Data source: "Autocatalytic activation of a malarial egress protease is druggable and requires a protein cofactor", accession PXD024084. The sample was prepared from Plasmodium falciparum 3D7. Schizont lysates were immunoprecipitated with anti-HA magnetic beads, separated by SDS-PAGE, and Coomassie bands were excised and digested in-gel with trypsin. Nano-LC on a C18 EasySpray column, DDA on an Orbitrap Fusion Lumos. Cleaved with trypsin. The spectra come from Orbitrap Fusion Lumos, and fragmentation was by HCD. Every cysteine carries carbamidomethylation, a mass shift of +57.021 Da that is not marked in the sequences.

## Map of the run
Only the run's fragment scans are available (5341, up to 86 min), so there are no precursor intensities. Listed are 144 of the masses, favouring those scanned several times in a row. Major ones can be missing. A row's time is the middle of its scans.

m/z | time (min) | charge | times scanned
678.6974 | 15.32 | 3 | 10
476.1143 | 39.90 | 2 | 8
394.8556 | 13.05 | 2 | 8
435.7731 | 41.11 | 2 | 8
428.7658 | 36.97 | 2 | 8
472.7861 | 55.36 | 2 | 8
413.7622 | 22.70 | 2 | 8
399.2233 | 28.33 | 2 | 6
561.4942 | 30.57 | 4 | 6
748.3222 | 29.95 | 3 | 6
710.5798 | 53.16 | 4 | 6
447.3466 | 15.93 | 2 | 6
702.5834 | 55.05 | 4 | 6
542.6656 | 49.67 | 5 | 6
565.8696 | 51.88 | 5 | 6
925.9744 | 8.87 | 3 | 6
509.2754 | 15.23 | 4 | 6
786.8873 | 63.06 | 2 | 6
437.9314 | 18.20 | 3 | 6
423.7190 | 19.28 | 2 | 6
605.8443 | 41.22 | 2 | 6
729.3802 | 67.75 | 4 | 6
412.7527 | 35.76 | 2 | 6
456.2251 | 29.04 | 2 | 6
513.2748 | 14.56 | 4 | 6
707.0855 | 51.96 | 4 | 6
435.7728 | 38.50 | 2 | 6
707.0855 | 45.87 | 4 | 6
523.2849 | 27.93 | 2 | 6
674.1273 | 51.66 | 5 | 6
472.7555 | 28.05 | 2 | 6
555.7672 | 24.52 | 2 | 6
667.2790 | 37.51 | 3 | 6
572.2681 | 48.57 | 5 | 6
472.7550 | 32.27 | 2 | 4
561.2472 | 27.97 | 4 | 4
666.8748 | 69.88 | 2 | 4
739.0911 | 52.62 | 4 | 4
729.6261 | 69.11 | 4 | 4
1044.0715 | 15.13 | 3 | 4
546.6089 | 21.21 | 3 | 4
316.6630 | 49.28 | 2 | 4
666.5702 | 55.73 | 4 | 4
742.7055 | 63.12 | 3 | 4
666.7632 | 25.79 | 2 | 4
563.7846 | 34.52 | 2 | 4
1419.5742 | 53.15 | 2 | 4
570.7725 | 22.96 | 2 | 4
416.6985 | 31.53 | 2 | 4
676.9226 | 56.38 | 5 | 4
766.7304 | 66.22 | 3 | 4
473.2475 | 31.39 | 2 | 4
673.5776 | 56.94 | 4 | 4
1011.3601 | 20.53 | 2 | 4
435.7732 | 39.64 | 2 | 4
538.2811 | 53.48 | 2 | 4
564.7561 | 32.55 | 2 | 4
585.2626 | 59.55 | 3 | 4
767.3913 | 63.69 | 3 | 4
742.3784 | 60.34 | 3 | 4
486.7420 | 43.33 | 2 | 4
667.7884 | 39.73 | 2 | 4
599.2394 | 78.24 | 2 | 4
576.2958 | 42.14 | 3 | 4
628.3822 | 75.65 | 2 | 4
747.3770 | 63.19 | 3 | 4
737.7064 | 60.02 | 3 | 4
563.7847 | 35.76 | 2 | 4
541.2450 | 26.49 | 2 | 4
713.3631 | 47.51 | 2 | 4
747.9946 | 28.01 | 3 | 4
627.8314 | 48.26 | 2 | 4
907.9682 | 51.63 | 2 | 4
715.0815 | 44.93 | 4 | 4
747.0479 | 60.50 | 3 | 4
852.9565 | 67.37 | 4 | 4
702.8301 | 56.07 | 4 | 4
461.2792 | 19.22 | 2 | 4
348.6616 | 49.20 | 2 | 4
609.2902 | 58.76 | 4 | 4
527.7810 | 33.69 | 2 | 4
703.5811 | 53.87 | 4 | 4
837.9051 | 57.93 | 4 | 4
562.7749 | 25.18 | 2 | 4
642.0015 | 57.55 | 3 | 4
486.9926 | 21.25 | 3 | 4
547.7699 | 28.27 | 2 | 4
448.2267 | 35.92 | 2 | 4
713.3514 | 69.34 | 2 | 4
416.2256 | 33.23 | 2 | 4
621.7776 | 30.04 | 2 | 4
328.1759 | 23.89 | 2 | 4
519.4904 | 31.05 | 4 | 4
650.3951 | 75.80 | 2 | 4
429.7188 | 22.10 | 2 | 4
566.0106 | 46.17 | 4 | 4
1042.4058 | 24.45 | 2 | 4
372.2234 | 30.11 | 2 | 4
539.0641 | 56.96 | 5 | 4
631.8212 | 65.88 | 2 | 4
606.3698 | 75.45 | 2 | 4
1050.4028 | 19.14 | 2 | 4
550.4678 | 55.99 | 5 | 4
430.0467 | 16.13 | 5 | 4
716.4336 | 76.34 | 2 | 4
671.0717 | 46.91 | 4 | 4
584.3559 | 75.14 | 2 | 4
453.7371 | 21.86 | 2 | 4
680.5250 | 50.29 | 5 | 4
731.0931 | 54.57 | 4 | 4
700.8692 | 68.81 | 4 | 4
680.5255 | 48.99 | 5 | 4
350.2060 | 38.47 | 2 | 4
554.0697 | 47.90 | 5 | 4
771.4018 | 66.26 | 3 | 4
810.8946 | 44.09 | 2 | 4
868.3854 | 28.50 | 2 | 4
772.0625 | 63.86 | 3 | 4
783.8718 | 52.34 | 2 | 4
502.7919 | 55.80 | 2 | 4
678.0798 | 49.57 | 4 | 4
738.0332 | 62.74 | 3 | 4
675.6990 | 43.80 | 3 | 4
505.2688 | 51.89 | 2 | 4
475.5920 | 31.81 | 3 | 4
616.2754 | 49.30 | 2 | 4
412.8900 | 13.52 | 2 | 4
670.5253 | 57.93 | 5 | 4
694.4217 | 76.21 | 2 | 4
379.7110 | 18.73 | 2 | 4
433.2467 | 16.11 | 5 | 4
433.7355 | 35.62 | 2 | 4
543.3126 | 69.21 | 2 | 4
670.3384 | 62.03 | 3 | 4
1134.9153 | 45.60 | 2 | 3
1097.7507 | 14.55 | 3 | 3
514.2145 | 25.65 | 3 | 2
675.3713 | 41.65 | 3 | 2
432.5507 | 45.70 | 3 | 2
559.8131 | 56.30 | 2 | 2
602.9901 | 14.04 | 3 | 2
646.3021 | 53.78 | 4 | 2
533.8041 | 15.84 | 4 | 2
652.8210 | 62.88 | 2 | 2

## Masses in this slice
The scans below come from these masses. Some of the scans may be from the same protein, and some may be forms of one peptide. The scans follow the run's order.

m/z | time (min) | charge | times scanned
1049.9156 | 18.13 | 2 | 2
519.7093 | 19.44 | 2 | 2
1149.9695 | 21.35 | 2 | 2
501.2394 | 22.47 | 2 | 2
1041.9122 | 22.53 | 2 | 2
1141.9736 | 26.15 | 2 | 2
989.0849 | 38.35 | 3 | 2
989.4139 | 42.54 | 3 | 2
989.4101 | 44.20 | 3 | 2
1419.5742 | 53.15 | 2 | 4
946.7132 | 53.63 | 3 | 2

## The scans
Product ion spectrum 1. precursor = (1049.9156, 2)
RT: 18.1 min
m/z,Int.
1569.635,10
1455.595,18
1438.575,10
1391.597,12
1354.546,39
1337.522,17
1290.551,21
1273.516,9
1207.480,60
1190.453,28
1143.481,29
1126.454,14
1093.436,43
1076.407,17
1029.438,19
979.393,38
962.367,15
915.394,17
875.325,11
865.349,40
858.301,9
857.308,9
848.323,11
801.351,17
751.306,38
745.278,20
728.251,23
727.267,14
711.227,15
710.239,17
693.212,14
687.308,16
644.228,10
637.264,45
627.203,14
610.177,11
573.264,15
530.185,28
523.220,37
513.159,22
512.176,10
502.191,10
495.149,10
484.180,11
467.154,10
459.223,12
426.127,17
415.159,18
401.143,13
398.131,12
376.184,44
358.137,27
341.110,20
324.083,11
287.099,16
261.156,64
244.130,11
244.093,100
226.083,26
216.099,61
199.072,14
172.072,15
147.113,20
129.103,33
Best candidate: NENGDNTFNNNNNNM[+15.9949]DNK, highly likely
Protein: Merozoite surface protein MSA180 (PF3D7_1014100, Q8IJQ4)
Marked peaks:
129.103  y1-H2O
147.113  y1
172.072  int. NG
216.099  a2
226.083  b2-H2O
244.093  b2
244.130  y2-NH3
261.156  y2
287.099  int. NGD
341.110  b3-NH3
358.137  b3
376.184  y3
398.131  b4-NH3
401.143  int. NGDN
415.159  b4
459.223  y4-CH4SO
502.191  a5
512.176  b5-H2O
513.159  b5-NH3
523.220  y4
530.185  b5
573.264  y5-CH4SO
627.203  b6-NH3
637.264  y5
644.228  b6
687.308  y6-CH4SO
727.267  b7-H2O
728.251  b7-NH3
745.278  b7
751.306  y6
801.351  y7-CH4SO
848.323  y7-NH3
865.349  y7
875.325  b8-NH3
915.394  y8-CH4SO
962.367  y8-NH3
979.393  y8
1029.438  y9-CH4SO
1076.407  y9-NH3
1093.436  y9
1143.481  y10-CH4SO
1190.453  y10-NH3
1207.480  y10
1290.551  y11-CH4SO
1337.522  y11-NH3
1354.546  y11
1391.597  y12-CH4SO
1438.575  y12-NH3
1455.595  y12
1569.635  y13

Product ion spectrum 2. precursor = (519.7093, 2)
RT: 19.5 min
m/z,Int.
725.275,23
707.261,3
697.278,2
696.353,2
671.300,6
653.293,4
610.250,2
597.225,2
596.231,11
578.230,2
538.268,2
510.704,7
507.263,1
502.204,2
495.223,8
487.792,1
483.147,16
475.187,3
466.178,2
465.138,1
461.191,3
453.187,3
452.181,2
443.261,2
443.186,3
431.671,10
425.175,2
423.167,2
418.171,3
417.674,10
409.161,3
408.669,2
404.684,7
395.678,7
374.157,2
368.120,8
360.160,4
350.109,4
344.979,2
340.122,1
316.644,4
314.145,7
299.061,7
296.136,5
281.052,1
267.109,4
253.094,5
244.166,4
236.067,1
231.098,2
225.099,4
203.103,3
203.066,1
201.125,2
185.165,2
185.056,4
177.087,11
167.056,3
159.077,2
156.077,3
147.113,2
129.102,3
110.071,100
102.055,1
Best candidate: DDHDLEHSA, almost certain
Protein: Merozoite surface protein MSA180 (PF3D7_1014100, Q8IJQ4)
Marked peaks:
102.055  imm E
110.071  imm H
159.077  y2-H2O
177.087  y2
203.066  a2
225.099  int. HS
253.094  int. DH
267.109  int. EH
296.136  y3-H2O
314.145  y3
340.122  a3
350.109  b3-H2O
368.120  b3
395.678  y7-H2O++
404.684  y7++
425.175  y4-H2O
431.671  b7++
443.186  y4
453.187  y8-H2O++
465.138  b4-H2O
466.178  b8-H2O++
475.187  b8++
483.147  b4
495.223  int. HDLE
510.704  precursor-H2O++
538.268  y5-H2O
596.231  b5
653.293  y6-H2O
671.300  y6
697.278  a6
707.261  b6-H2O
725.275  b6

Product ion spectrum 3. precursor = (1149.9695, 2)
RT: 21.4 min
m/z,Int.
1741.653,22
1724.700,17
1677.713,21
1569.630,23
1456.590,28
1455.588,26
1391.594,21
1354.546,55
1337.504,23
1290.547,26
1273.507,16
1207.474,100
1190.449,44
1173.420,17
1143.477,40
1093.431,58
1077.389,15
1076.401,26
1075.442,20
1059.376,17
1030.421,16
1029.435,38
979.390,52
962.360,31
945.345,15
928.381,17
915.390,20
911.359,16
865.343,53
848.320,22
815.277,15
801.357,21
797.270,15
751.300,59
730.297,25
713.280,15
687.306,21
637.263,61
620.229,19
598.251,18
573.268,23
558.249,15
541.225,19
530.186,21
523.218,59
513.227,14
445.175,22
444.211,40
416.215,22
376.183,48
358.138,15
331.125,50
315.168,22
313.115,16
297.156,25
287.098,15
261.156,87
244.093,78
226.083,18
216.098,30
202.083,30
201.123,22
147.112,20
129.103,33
Relative to scan 1, this peptide measures about 200.11 Da heavier. The peaks in common include that scan's y6, y7, y8, y9, y10, y11, y12 and y13. Moved by the same mass: that scan's b2 to 444.211 (b4 here), b3 to 558.249 (b5 here), b5 to 730.297 (b7 here).
Best candidate: ISNENGDNTFNNNNNNM[+15.9949]DNK, almost certain
Protein: Merozoite surface protein MSA180 (PF3D7_1014100, Q8IJQ4)
Marked peaks:
129.103  y1-H2O
147.112  y1
201.123  b2
202.083  int. SN
216.098  int. NT
226.083  int. NE-H2O
244.093  int. NE
261.156  y2
287.098  int. NGD
297.156  b3-H2O
313.115  int. SNE-H2O
315.168  b3
331.125  int. SNE
358.138  int. NEN
376.183  y3
416.215  a4
444.211  b4
523.218  y4
541.225  b5-NH3
558.249  b5
598.251  b6-NH3
620.229  y5-NH3
637.263  y5
687.306  y6-CH4SO
713.280  b7-NH3
730.297  b7
751.300  y6
848.320  y7-NH3
865.343  y7
915.390  y8-CH4SO
928.381  y16++
962.360  y8-NH3
979.390  y8
1029.435  y9-CH4SO
1075.442  b10-NH3
1076.401  y9-NH3
1093.431  y9
1143.477  y10-CH4SO
1190.449  y10-NH3
1207.474  y10
1290.547  y11-CH4SO
1337.504  y11-NH3
1354.546  y11
1391.594  y12-CH4SO
1455.588  y12
1456.590  y12 isotope
1569.630  y13

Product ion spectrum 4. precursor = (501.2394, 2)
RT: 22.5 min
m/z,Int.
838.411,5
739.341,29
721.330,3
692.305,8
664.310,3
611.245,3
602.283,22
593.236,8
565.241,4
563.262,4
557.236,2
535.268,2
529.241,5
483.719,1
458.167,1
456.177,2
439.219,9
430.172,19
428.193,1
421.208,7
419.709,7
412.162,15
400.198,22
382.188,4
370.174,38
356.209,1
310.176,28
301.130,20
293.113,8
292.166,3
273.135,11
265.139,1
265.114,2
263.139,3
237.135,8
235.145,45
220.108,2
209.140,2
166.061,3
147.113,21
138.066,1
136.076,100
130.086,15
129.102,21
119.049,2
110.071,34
Best candidate: YVHYEYK, highly likely
Protein: Merozoite surface protein MSA180 (PF3D7_1014100, Q8IJQ4)
Marked peaks:
110.071  imm H
129.102  y1-H2O
130.086  y1-NH3
136.076  imm Y
147.113  y1
209.140  int. VH-CO
235.145  a2
237.135  int. VH
263.139  b2
273.135  int. HY-CO
292.166  y2-H2O
293.113  int. YE
301.130  int. HY
310.176  y2
370.174  y5++
382.188  b3-H2O
400.198  b3
412.162  int. HYE-H2O
419.709  y6++
421.208  y3-H2O
430.172  int. HYE
439.219  y3
456.177  int. YEY
529.241  int. VHYE
535.268  a4
563.262  b4
593.236  int. HYEY
602.283  y4
664.310  a5
692.305  b5
721.330  y5-H2O
739.341  y5
838.411  y6

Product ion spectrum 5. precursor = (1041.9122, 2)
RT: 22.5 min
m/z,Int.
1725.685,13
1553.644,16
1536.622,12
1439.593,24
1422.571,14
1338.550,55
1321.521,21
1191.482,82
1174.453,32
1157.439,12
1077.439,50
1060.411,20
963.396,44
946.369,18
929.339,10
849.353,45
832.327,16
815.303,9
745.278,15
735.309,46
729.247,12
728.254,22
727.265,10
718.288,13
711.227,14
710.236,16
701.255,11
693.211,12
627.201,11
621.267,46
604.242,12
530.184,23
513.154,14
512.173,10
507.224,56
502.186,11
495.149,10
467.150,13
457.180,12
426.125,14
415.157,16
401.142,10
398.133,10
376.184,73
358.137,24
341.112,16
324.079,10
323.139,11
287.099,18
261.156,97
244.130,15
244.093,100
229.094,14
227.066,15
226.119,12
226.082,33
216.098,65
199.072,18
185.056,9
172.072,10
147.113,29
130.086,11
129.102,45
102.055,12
Against scan 1, this peptide measures about 16.01 Da lighter. Shared peaks include scan 1's b2, b3, b4, b5, b7, y1, y2 and y3. Shifted by that mass: scan 1's y4 to 507.224, y5 to 621.267, y6 to 735.309, y7 to 849.353, y8 to 963.396.
Best candidate: NENGDNTFNNNNNNMDNK, almost certain
Protein: Merozoite surface protein MSA180 (PF3D7_1014100, Q8IJQ4)
Marked peaks:
102.055  imm E
129.102  y1-H2O
130.086  y1-NH3
147.113  y1
172.072  int. NG
216.098  a2
226.082  b2-H2O
227.066  b2-NH3
229.094  int. NN
244.093  b2
244.130  y2-NH3
261.156  y2
287.099  int. NGD
341.112  b3-NH3
358.137  b3
376.184  y3
398.133  b4-NH3
401.142  int. NGDN
415.157  b4
457.180  int. NNNN
507.224  y4
512.173  b5-H2O
513.154  b5-NH3
530.184  b5
604.242  y5-NH3
621.267  y5
627.201  b6-NH3
718.288  y6-NH3
727.265  b7-H2O
728.254  b7-NH3
735.309  y6
745.278  b7
832.327  y7-NH3
849.353  y7
946.369  y8-NH3
963.396  y8
1060.411  y9-NH3
1077.439  y9
1174.453  y10-NH3
1191.482  y10
1321.521  y11-NH3
1338.550  y11
1422.571  y12-NH3
1439.593  y12
1536.622  y13-NH3
1553.644  y13
1725.685  y15

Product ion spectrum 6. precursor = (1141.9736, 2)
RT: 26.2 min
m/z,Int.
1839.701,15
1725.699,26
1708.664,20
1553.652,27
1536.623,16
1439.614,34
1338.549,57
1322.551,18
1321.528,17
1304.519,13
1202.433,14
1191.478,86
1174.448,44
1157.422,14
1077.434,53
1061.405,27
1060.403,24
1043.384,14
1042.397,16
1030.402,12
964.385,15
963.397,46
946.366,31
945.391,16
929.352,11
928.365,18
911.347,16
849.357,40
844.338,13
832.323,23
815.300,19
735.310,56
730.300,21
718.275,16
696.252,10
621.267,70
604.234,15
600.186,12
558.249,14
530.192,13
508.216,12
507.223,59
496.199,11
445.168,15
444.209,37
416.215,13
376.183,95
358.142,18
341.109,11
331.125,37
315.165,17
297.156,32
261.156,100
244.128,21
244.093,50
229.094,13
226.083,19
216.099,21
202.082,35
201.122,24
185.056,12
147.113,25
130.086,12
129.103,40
Compared with scan 3, this peptide measures about 15.99 Da lighter. Recurring here: that scan's b2, b3, b4, b5, b7, y1, y2 and y3. Shifted by that mass: that scan's y4 to 507.223, y5 to 621.267, y6 to 735.310, y7 to 849.357, y8 to 963.397.
Best candidate: ISNENGDNTFNNNNNNMDNK, almost certain
Protein: Merozoite surface protein MSA180 (PF3D7_1014100, Q8IJQ4)
Marked peaks:
129.103  y1-H2O
130.086  y1-NH3
147.113  y1
201.122  b2
202.082  int. SN
216.099  int. NT
226.083  int. NE-H2O
229.094  int. NN
244.093  int. NE
244.128  y2-NH3
261.156  y2
297.156  b3-H2O
315.165  b3
331.125  int. SNE
376.183  y3
416.215  a4
444.209  b4
445.168  int. SNEN
507.223  y4
558.249  b5
604.234  y5-NH3
621.267  y5
718.275  y6-NH3
730.300  b7
735.310  y6
832.323  y7-NH3
844.338  b8
849.357  y7
928.365  b9-NH3
945.391  b9
946.366  y8-NH3
963.397  y8
1060.403  y9-NH3
1061.405  y9-NH3 isotope
1077.434  y9
1174.448  y10-NH3
1191.478  y10
1321.528  y11-NH3
1338.549  y11
1439.614  y12
1536.623  y13-NH3
1553.652  y13
1708.664  y15-NH3
1725.699  y15

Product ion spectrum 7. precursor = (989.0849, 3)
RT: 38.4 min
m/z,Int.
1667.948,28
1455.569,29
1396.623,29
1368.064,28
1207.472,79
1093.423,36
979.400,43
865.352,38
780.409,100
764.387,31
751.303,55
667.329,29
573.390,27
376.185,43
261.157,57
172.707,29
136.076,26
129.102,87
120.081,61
Relative to scan 3, this peptide measures about 666.31 Da heavier. Recurring here: that scan's y2, y3, y6, y7, y8, y9, y10 and y12. Moved by the same mass: that scan's b7 to 1396.623 (b12 here).
Best candidate: KNFYNISNENGDNTFNNNNNNM[+15.9949]DNK, highly likely
Protein: Merozoite surface protein MSA180 (PF3D7_1014100, Q8IJQ4)
Marked peaks:
120.081  imm F
129.102  y1-H2O
136.076  imm Y
261.157  y2
376.185  y3
667.329  b5
751.303  y6
780.409  b6
865.352  y7
979.400  y8
1093.423  y9
1207.472  y10
1396.623  b12
1455.569  y12

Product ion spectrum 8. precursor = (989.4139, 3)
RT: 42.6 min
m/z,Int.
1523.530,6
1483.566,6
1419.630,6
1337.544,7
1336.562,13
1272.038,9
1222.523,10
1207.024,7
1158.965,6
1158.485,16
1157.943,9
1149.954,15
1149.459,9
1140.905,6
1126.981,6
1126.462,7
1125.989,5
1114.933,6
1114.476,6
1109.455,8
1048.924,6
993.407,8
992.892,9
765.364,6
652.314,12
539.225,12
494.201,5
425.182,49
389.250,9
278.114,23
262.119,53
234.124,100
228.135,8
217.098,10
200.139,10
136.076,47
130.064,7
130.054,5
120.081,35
Best candidate: NFYNISNENGDNTFNNNNN[+0.9840]NM[+15.9949]DNKK, less likely / NFYNISNENGDNTFNN[+0.9840]NNNNM[+15.9949]DNKK, less likely / NFYNISNENGDNTFNNN[+0.9840]NNNM[+15.9949]DNKK, less likely / NFYNISNENGDNTFNNNN[+0.9840]NNM[+15.9949]DNKK, less likely
Localization is not certain.
Protein: Merozoite surface protein MSA180 (PF3D7_1014100, Q8IJQ4), if the peptide is right
Marked peaks for the leading candidate:
120.081  imm F
136.076  imm Y
200.139  int. NI-CO
228.135  int. NI
234.124  a2
262.119  b2
278.114  int. YN
389.250  y3
425.182  b3
539.225  b4
652.314  b5
765.364  y6
992.892  y17++
1048.924  y18-NH3++
1149.459  y20-NH3++
1149.954  y20-NH3++ isotope
1157.943  y20++
1222.523  y10
1336.562  y11
1419.630  y12-CH4SO

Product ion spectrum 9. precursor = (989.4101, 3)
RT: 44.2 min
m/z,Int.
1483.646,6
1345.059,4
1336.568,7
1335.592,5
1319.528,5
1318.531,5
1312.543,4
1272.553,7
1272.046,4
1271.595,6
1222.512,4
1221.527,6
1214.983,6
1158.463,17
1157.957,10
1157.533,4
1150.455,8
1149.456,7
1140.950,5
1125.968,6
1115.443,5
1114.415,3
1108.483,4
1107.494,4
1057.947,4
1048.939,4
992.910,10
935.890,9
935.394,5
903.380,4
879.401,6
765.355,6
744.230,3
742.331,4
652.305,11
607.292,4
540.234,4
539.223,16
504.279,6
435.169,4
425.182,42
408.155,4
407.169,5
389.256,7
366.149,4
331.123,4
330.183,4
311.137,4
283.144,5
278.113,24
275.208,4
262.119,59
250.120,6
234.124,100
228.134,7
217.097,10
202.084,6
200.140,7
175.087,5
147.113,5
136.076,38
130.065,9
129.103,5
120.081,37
Best candidate: NFYNISNENGDNTFNNNN[+0.9840]NNM[+15.9949]DNKK, less likely / NFYNISNENGDNTFNN[+0.9840]NNNNM[+15.9949]DNKK, less likely / NFYNISNENGDNTFNNN[+0.9840]NNNM[+15.9949]DNKK, less likely / NFYNISNENGDNTFN[+0.9840]NNNNNM[+15.9949]DNKK, less likely
Localization is not certain.
Protein: Merozoite surface protein MSA180 (PF3D7_1014100, Q8IJQ4)
Marked peaks for the leading candidate:
120.081  imm F
129.103  y1-H2O
136.076  imm Y
147.113  y1
200.140  int. NI-CO
202.084  int. SN
228.134  int. NI
234.124  a2
250.120  int. YN-CO
262.119  b2
275.208  y2
278.113  int. YN
283.144  int. FY-CO
311.137  int. FY
331.123  int. SNE
389.256  y3
407.169  b3-H2O
408.155  b3-NH3
425.182  b3
504.279  y4
539.223  b4
652.305  b5
765.355  y6
879.401  y7
935.890  y16++
992.910  y17++
1108.483  y9
1125.968  y20-CH4SO++
1149.456  y20-NH3++
1157.957  y20++
1158.463  y20++ isotope
1222.512  y10
1272.553  y11-CH4SO
1318.531  y11-H2O
1319.528  y11-NH3
1336.568  y11
1483.646  y12

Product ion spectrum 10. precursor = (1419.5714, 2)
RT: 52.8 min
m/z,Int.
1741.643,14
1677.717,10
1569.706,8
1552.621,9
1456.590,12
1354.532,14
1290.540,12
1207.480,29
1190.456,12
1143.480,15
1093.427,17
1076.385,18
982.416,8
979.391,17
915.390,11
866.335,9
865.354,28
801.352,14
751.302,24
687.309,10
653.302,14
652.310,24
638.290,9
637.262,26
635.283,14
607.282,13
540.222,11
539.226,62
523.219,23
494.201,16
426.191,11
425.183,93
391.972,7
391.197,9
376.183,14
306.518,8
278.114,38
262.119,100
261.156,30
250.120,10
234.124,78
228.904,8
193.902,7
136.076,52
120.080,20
Best candidate: NFYNISNEN[+0.9840]GDNTFNNNNNNM[+15.9949]DNK, about even / NFYNISNENGDNTFNNNNNNM[+15.9949]DNK via the M+1 peak, less likely / NFYNISNENGDN[+0.9840]TFNNNNNNM[+15.9949]DNK, less likely
The extra dalton could be deamidation or an isotope peak.
Protein: Merozoite surface protein MSA180 (PF3D7_1014100, Q8IJQ4)
Marked peaks for the leading candidate:
120.080  imm F
136.076  imm Y
234.124  a2
250.120  int. YN-CO
261.156  y2
262.119  b2
278.114  int. YN
376.183  y3
391.197  int. YNI
425.183  b3
523.219  y4
539.226  b4
635.283  b5-NH3
637.262  y5
652.310  b5
687.309  y6-CH4SO
751.302  y6
801.352  y7-CH4SO
865.354  y7
915.390  y8-CH4SO
979.391  y8
1093.427  y9
1143.480  y10-CH4SO
1190.456  y10-NH3
1207.480  y10
1290.540  y11-CH4SO
1552.621  y13-NH3

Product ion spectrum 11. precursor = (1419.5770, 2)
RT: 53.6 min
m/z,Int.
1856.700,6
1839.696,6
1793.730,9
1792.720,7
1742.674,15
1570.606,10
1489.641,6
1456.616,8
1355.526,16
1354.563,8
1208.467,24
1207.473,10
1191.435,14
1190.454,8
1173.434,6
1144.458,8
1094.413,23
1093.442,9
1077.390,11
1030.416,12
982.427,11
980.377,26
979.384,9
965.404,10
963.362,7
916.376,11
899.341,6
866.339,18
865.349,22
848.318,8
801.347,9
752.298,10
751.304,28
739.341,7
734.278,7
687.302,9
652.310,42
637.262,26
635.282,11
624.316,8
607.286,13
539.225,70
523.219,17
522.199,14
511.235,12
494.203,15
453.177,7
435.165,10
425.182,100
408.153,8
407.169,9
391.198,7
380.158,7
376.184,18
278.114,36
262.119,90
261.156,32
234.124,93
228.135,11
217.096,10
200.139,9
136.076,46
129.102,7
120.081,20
Relative to scan 7, this peptide measures about 127.09 Da lighter. Recurring here: scan 7's y2, y3, y6 and y7.
Best candidate: NFYNISNENGDNTFNNN[+0.9840]NNNM[+15.9949]DNK, more likely than not / NFYNISNENGDNTFNNNN[+0.9840]NNM[+15.9949]DNK, less likely
Protein: Merozoite surface protein MSA180 (PF3D7_1014100, Q8IJQ4)
Marked peaks for the leading candidate:
120.081  imm F
129.102  y1-H2O
136.076  imm Y
200.139  int. NI-CO
228.135  int. NI
234.124  a2
261.156  y2
262.119  b2
278.114  int. YN
376.184  y3
391.198  int. YNI
407.169  b3-H2O
408.153  b3-NH3
425.182  b3
522.199  b4-NH3
523.219  y4
539.225  b4
624.316  a5
635.282  b5-NH3
637.262  y5
652.310  b5
687.302  y6-CH4SO
734.278  y6-NH3
739.341  b6
751.304  y6
801.347  y7-CH4SO
848.318  y7-NH3
865.349  y7
916.376  y8-CH4SO
965.404  b8-NH3
980.377  y8
982.427  b8
1030.416  y9-CH4SO
1077.390  y9-NH3
1094.413  y9
1144.458  y10-CH4SO
1190.454  y10-H2O
1191.435  y10-NH3
1207.473  y21++
1208.467  y10
1355.526  y11
1570.606  y13
1742.674  y15
1792.720  y16-CH4SO
1793.730  y16-CH4SO isotope
1839.696  y16-NH3
1856.700  y16

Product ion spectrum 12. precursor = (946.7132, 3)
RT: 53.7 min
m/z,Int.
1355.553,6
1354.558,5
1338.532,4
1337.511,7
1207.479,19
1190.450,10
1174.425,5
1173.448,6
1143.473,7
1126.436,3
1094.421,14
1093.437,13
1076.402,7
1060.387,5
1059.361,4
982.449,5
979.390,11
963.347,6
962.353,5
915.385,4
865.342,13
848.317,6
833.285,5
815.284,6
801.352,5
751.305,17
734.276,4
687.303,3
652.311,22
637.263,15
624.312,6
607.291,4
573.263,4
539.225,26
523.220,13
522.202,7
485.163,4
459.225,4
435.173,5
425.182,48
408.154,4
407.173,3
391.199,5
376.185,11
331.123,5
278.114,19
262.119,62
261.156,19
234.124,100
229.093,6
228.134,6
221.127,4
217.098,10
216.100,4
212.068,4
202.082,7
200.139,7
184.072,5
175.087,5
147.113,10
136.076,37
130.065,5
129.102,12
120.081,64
Against scan 7, the neutral mass is about 127.12 Da lighter. Recurring here: that scan's y2, y3, y6, y7, y8, y9 and y10.
Best candidate: NFYNISNEN[+0.9840]GDNTFNNNNNNM[+15.9949]DNK, more likely than not / NFYNISN[+0.9840]ENGDNTFNNNNNNM[+15.9949]DNK, less likely / NFYNISNENGDN[+0.9840]TFNNNNNNM[+15.9949]DNK, less likely
Protein: Merozoite surface protein MSA180 (PF3D7_1014100, Q8IJQ4)
Marked peaks for the leading candidate:
120.081  imm F
129.102  y1-H2O
136.076  imm Y
147.113  y1
184.072  int. SN-H2O
200.139  int. NI-CO
202.082  int. SN
216.100  int. NT
228.134  int. NI
229.093  int. NN
234.124  a2
261.156  y2
262.119  b2
278.114  int. YN
331.123  int. SNE
376.185  y3
391.199  int. YNI
407.173  b3-H2O
408.154  b3-NH3
425.182  b3
522.202  b4-NH3
523.220  y4
539.225  b4
573.263  y5-CH4SO
624.312  a5
637.263  y5
652.311  b5
687.303  y6-CH4SO
734.276  y6-NH3
751.305  y6
801.352  y7-CH4SO
848.317  y7-NH3
865.342  y7
979.390  y8
1076.402  y9-NH3
1093.437  y9
1143.473  y10-CH4SO
1190.450  y10-NH3
1207.479  y10
1337.511  y11-NH3
1354.558  y11
1355.553  y11 isotope

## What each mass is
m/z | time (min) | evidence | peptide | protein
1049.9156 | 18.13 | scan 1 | NENGDNTFNNNNNNM[+15.9949]DNK | Merozoite surface protein MSA180 (Q8IJQ4)
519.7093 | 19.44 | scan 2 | DDHDLEHSA | Merozoite surface protein MSA180 (Q8IJQ4)
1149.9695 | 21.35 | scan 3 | ISNENGDNTFNNNNNNM[+15.9949]DNK | Merozoite surface protein MSA180 (Q8IJQ4)
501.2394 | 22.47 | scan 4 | YVHYEYK | Merozoite surface protein MSA180 (Q8IJQ4)
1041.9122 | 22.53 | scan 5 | NENGDNTFNNNNNNMDNK | Merozoite surface protein MSA180 (Q8IJQ4)
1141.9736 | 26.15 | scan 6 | ISNENGDNTFNNNNNNMDNK | Merozoite surface protein MSA180 (Q8IJQ4)
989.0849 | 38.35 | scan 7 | KNFYNISNENGDNTFNNNNNNM[+15.9949]DNK | Merozoite surface protein MSA180 (Q8IJQ4)
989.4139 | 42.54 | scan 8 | NFYNISNENGDNTFNNNNN[+0.9840]NM[+15.9949]DNKK (only a guess) | Merozoite surface protein MSA180 (Q8IJQ4), if the peptide is right
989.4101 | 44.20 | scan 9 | NFYNISNENGDNTFNNNN[+0.9840]NNM[+15.9949]DNKK (site uncertain) | Merozoite surface protein MSA180 (Q8IJQ4)
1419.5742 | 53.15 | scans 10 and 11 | NFYNISNENGDNTFNNN[+0.9840]NNNM[+15.9949]DNK (uncertain) | Merozoite surface protein MSA180 (Q8IJQ4)
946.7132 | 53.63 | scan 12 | NFYNISNEN[+0.9840]GDNTFNNNNNNM[+15.9949]DNK (uncertain) | Merozoite surface protein MSA180 (Q8IJQ4)

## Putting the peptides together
- Scans 1, 2, 3, 4, 5, 6, 7, 9, 10, 11 and 12: 7 peptides of Merozoite surface protein MSA180 (PF3D7_1014100, Q8IJQ4). These scans cover residues 797-831 and 1333-1339 of its 1455 residues. Scan 8 may belong here too.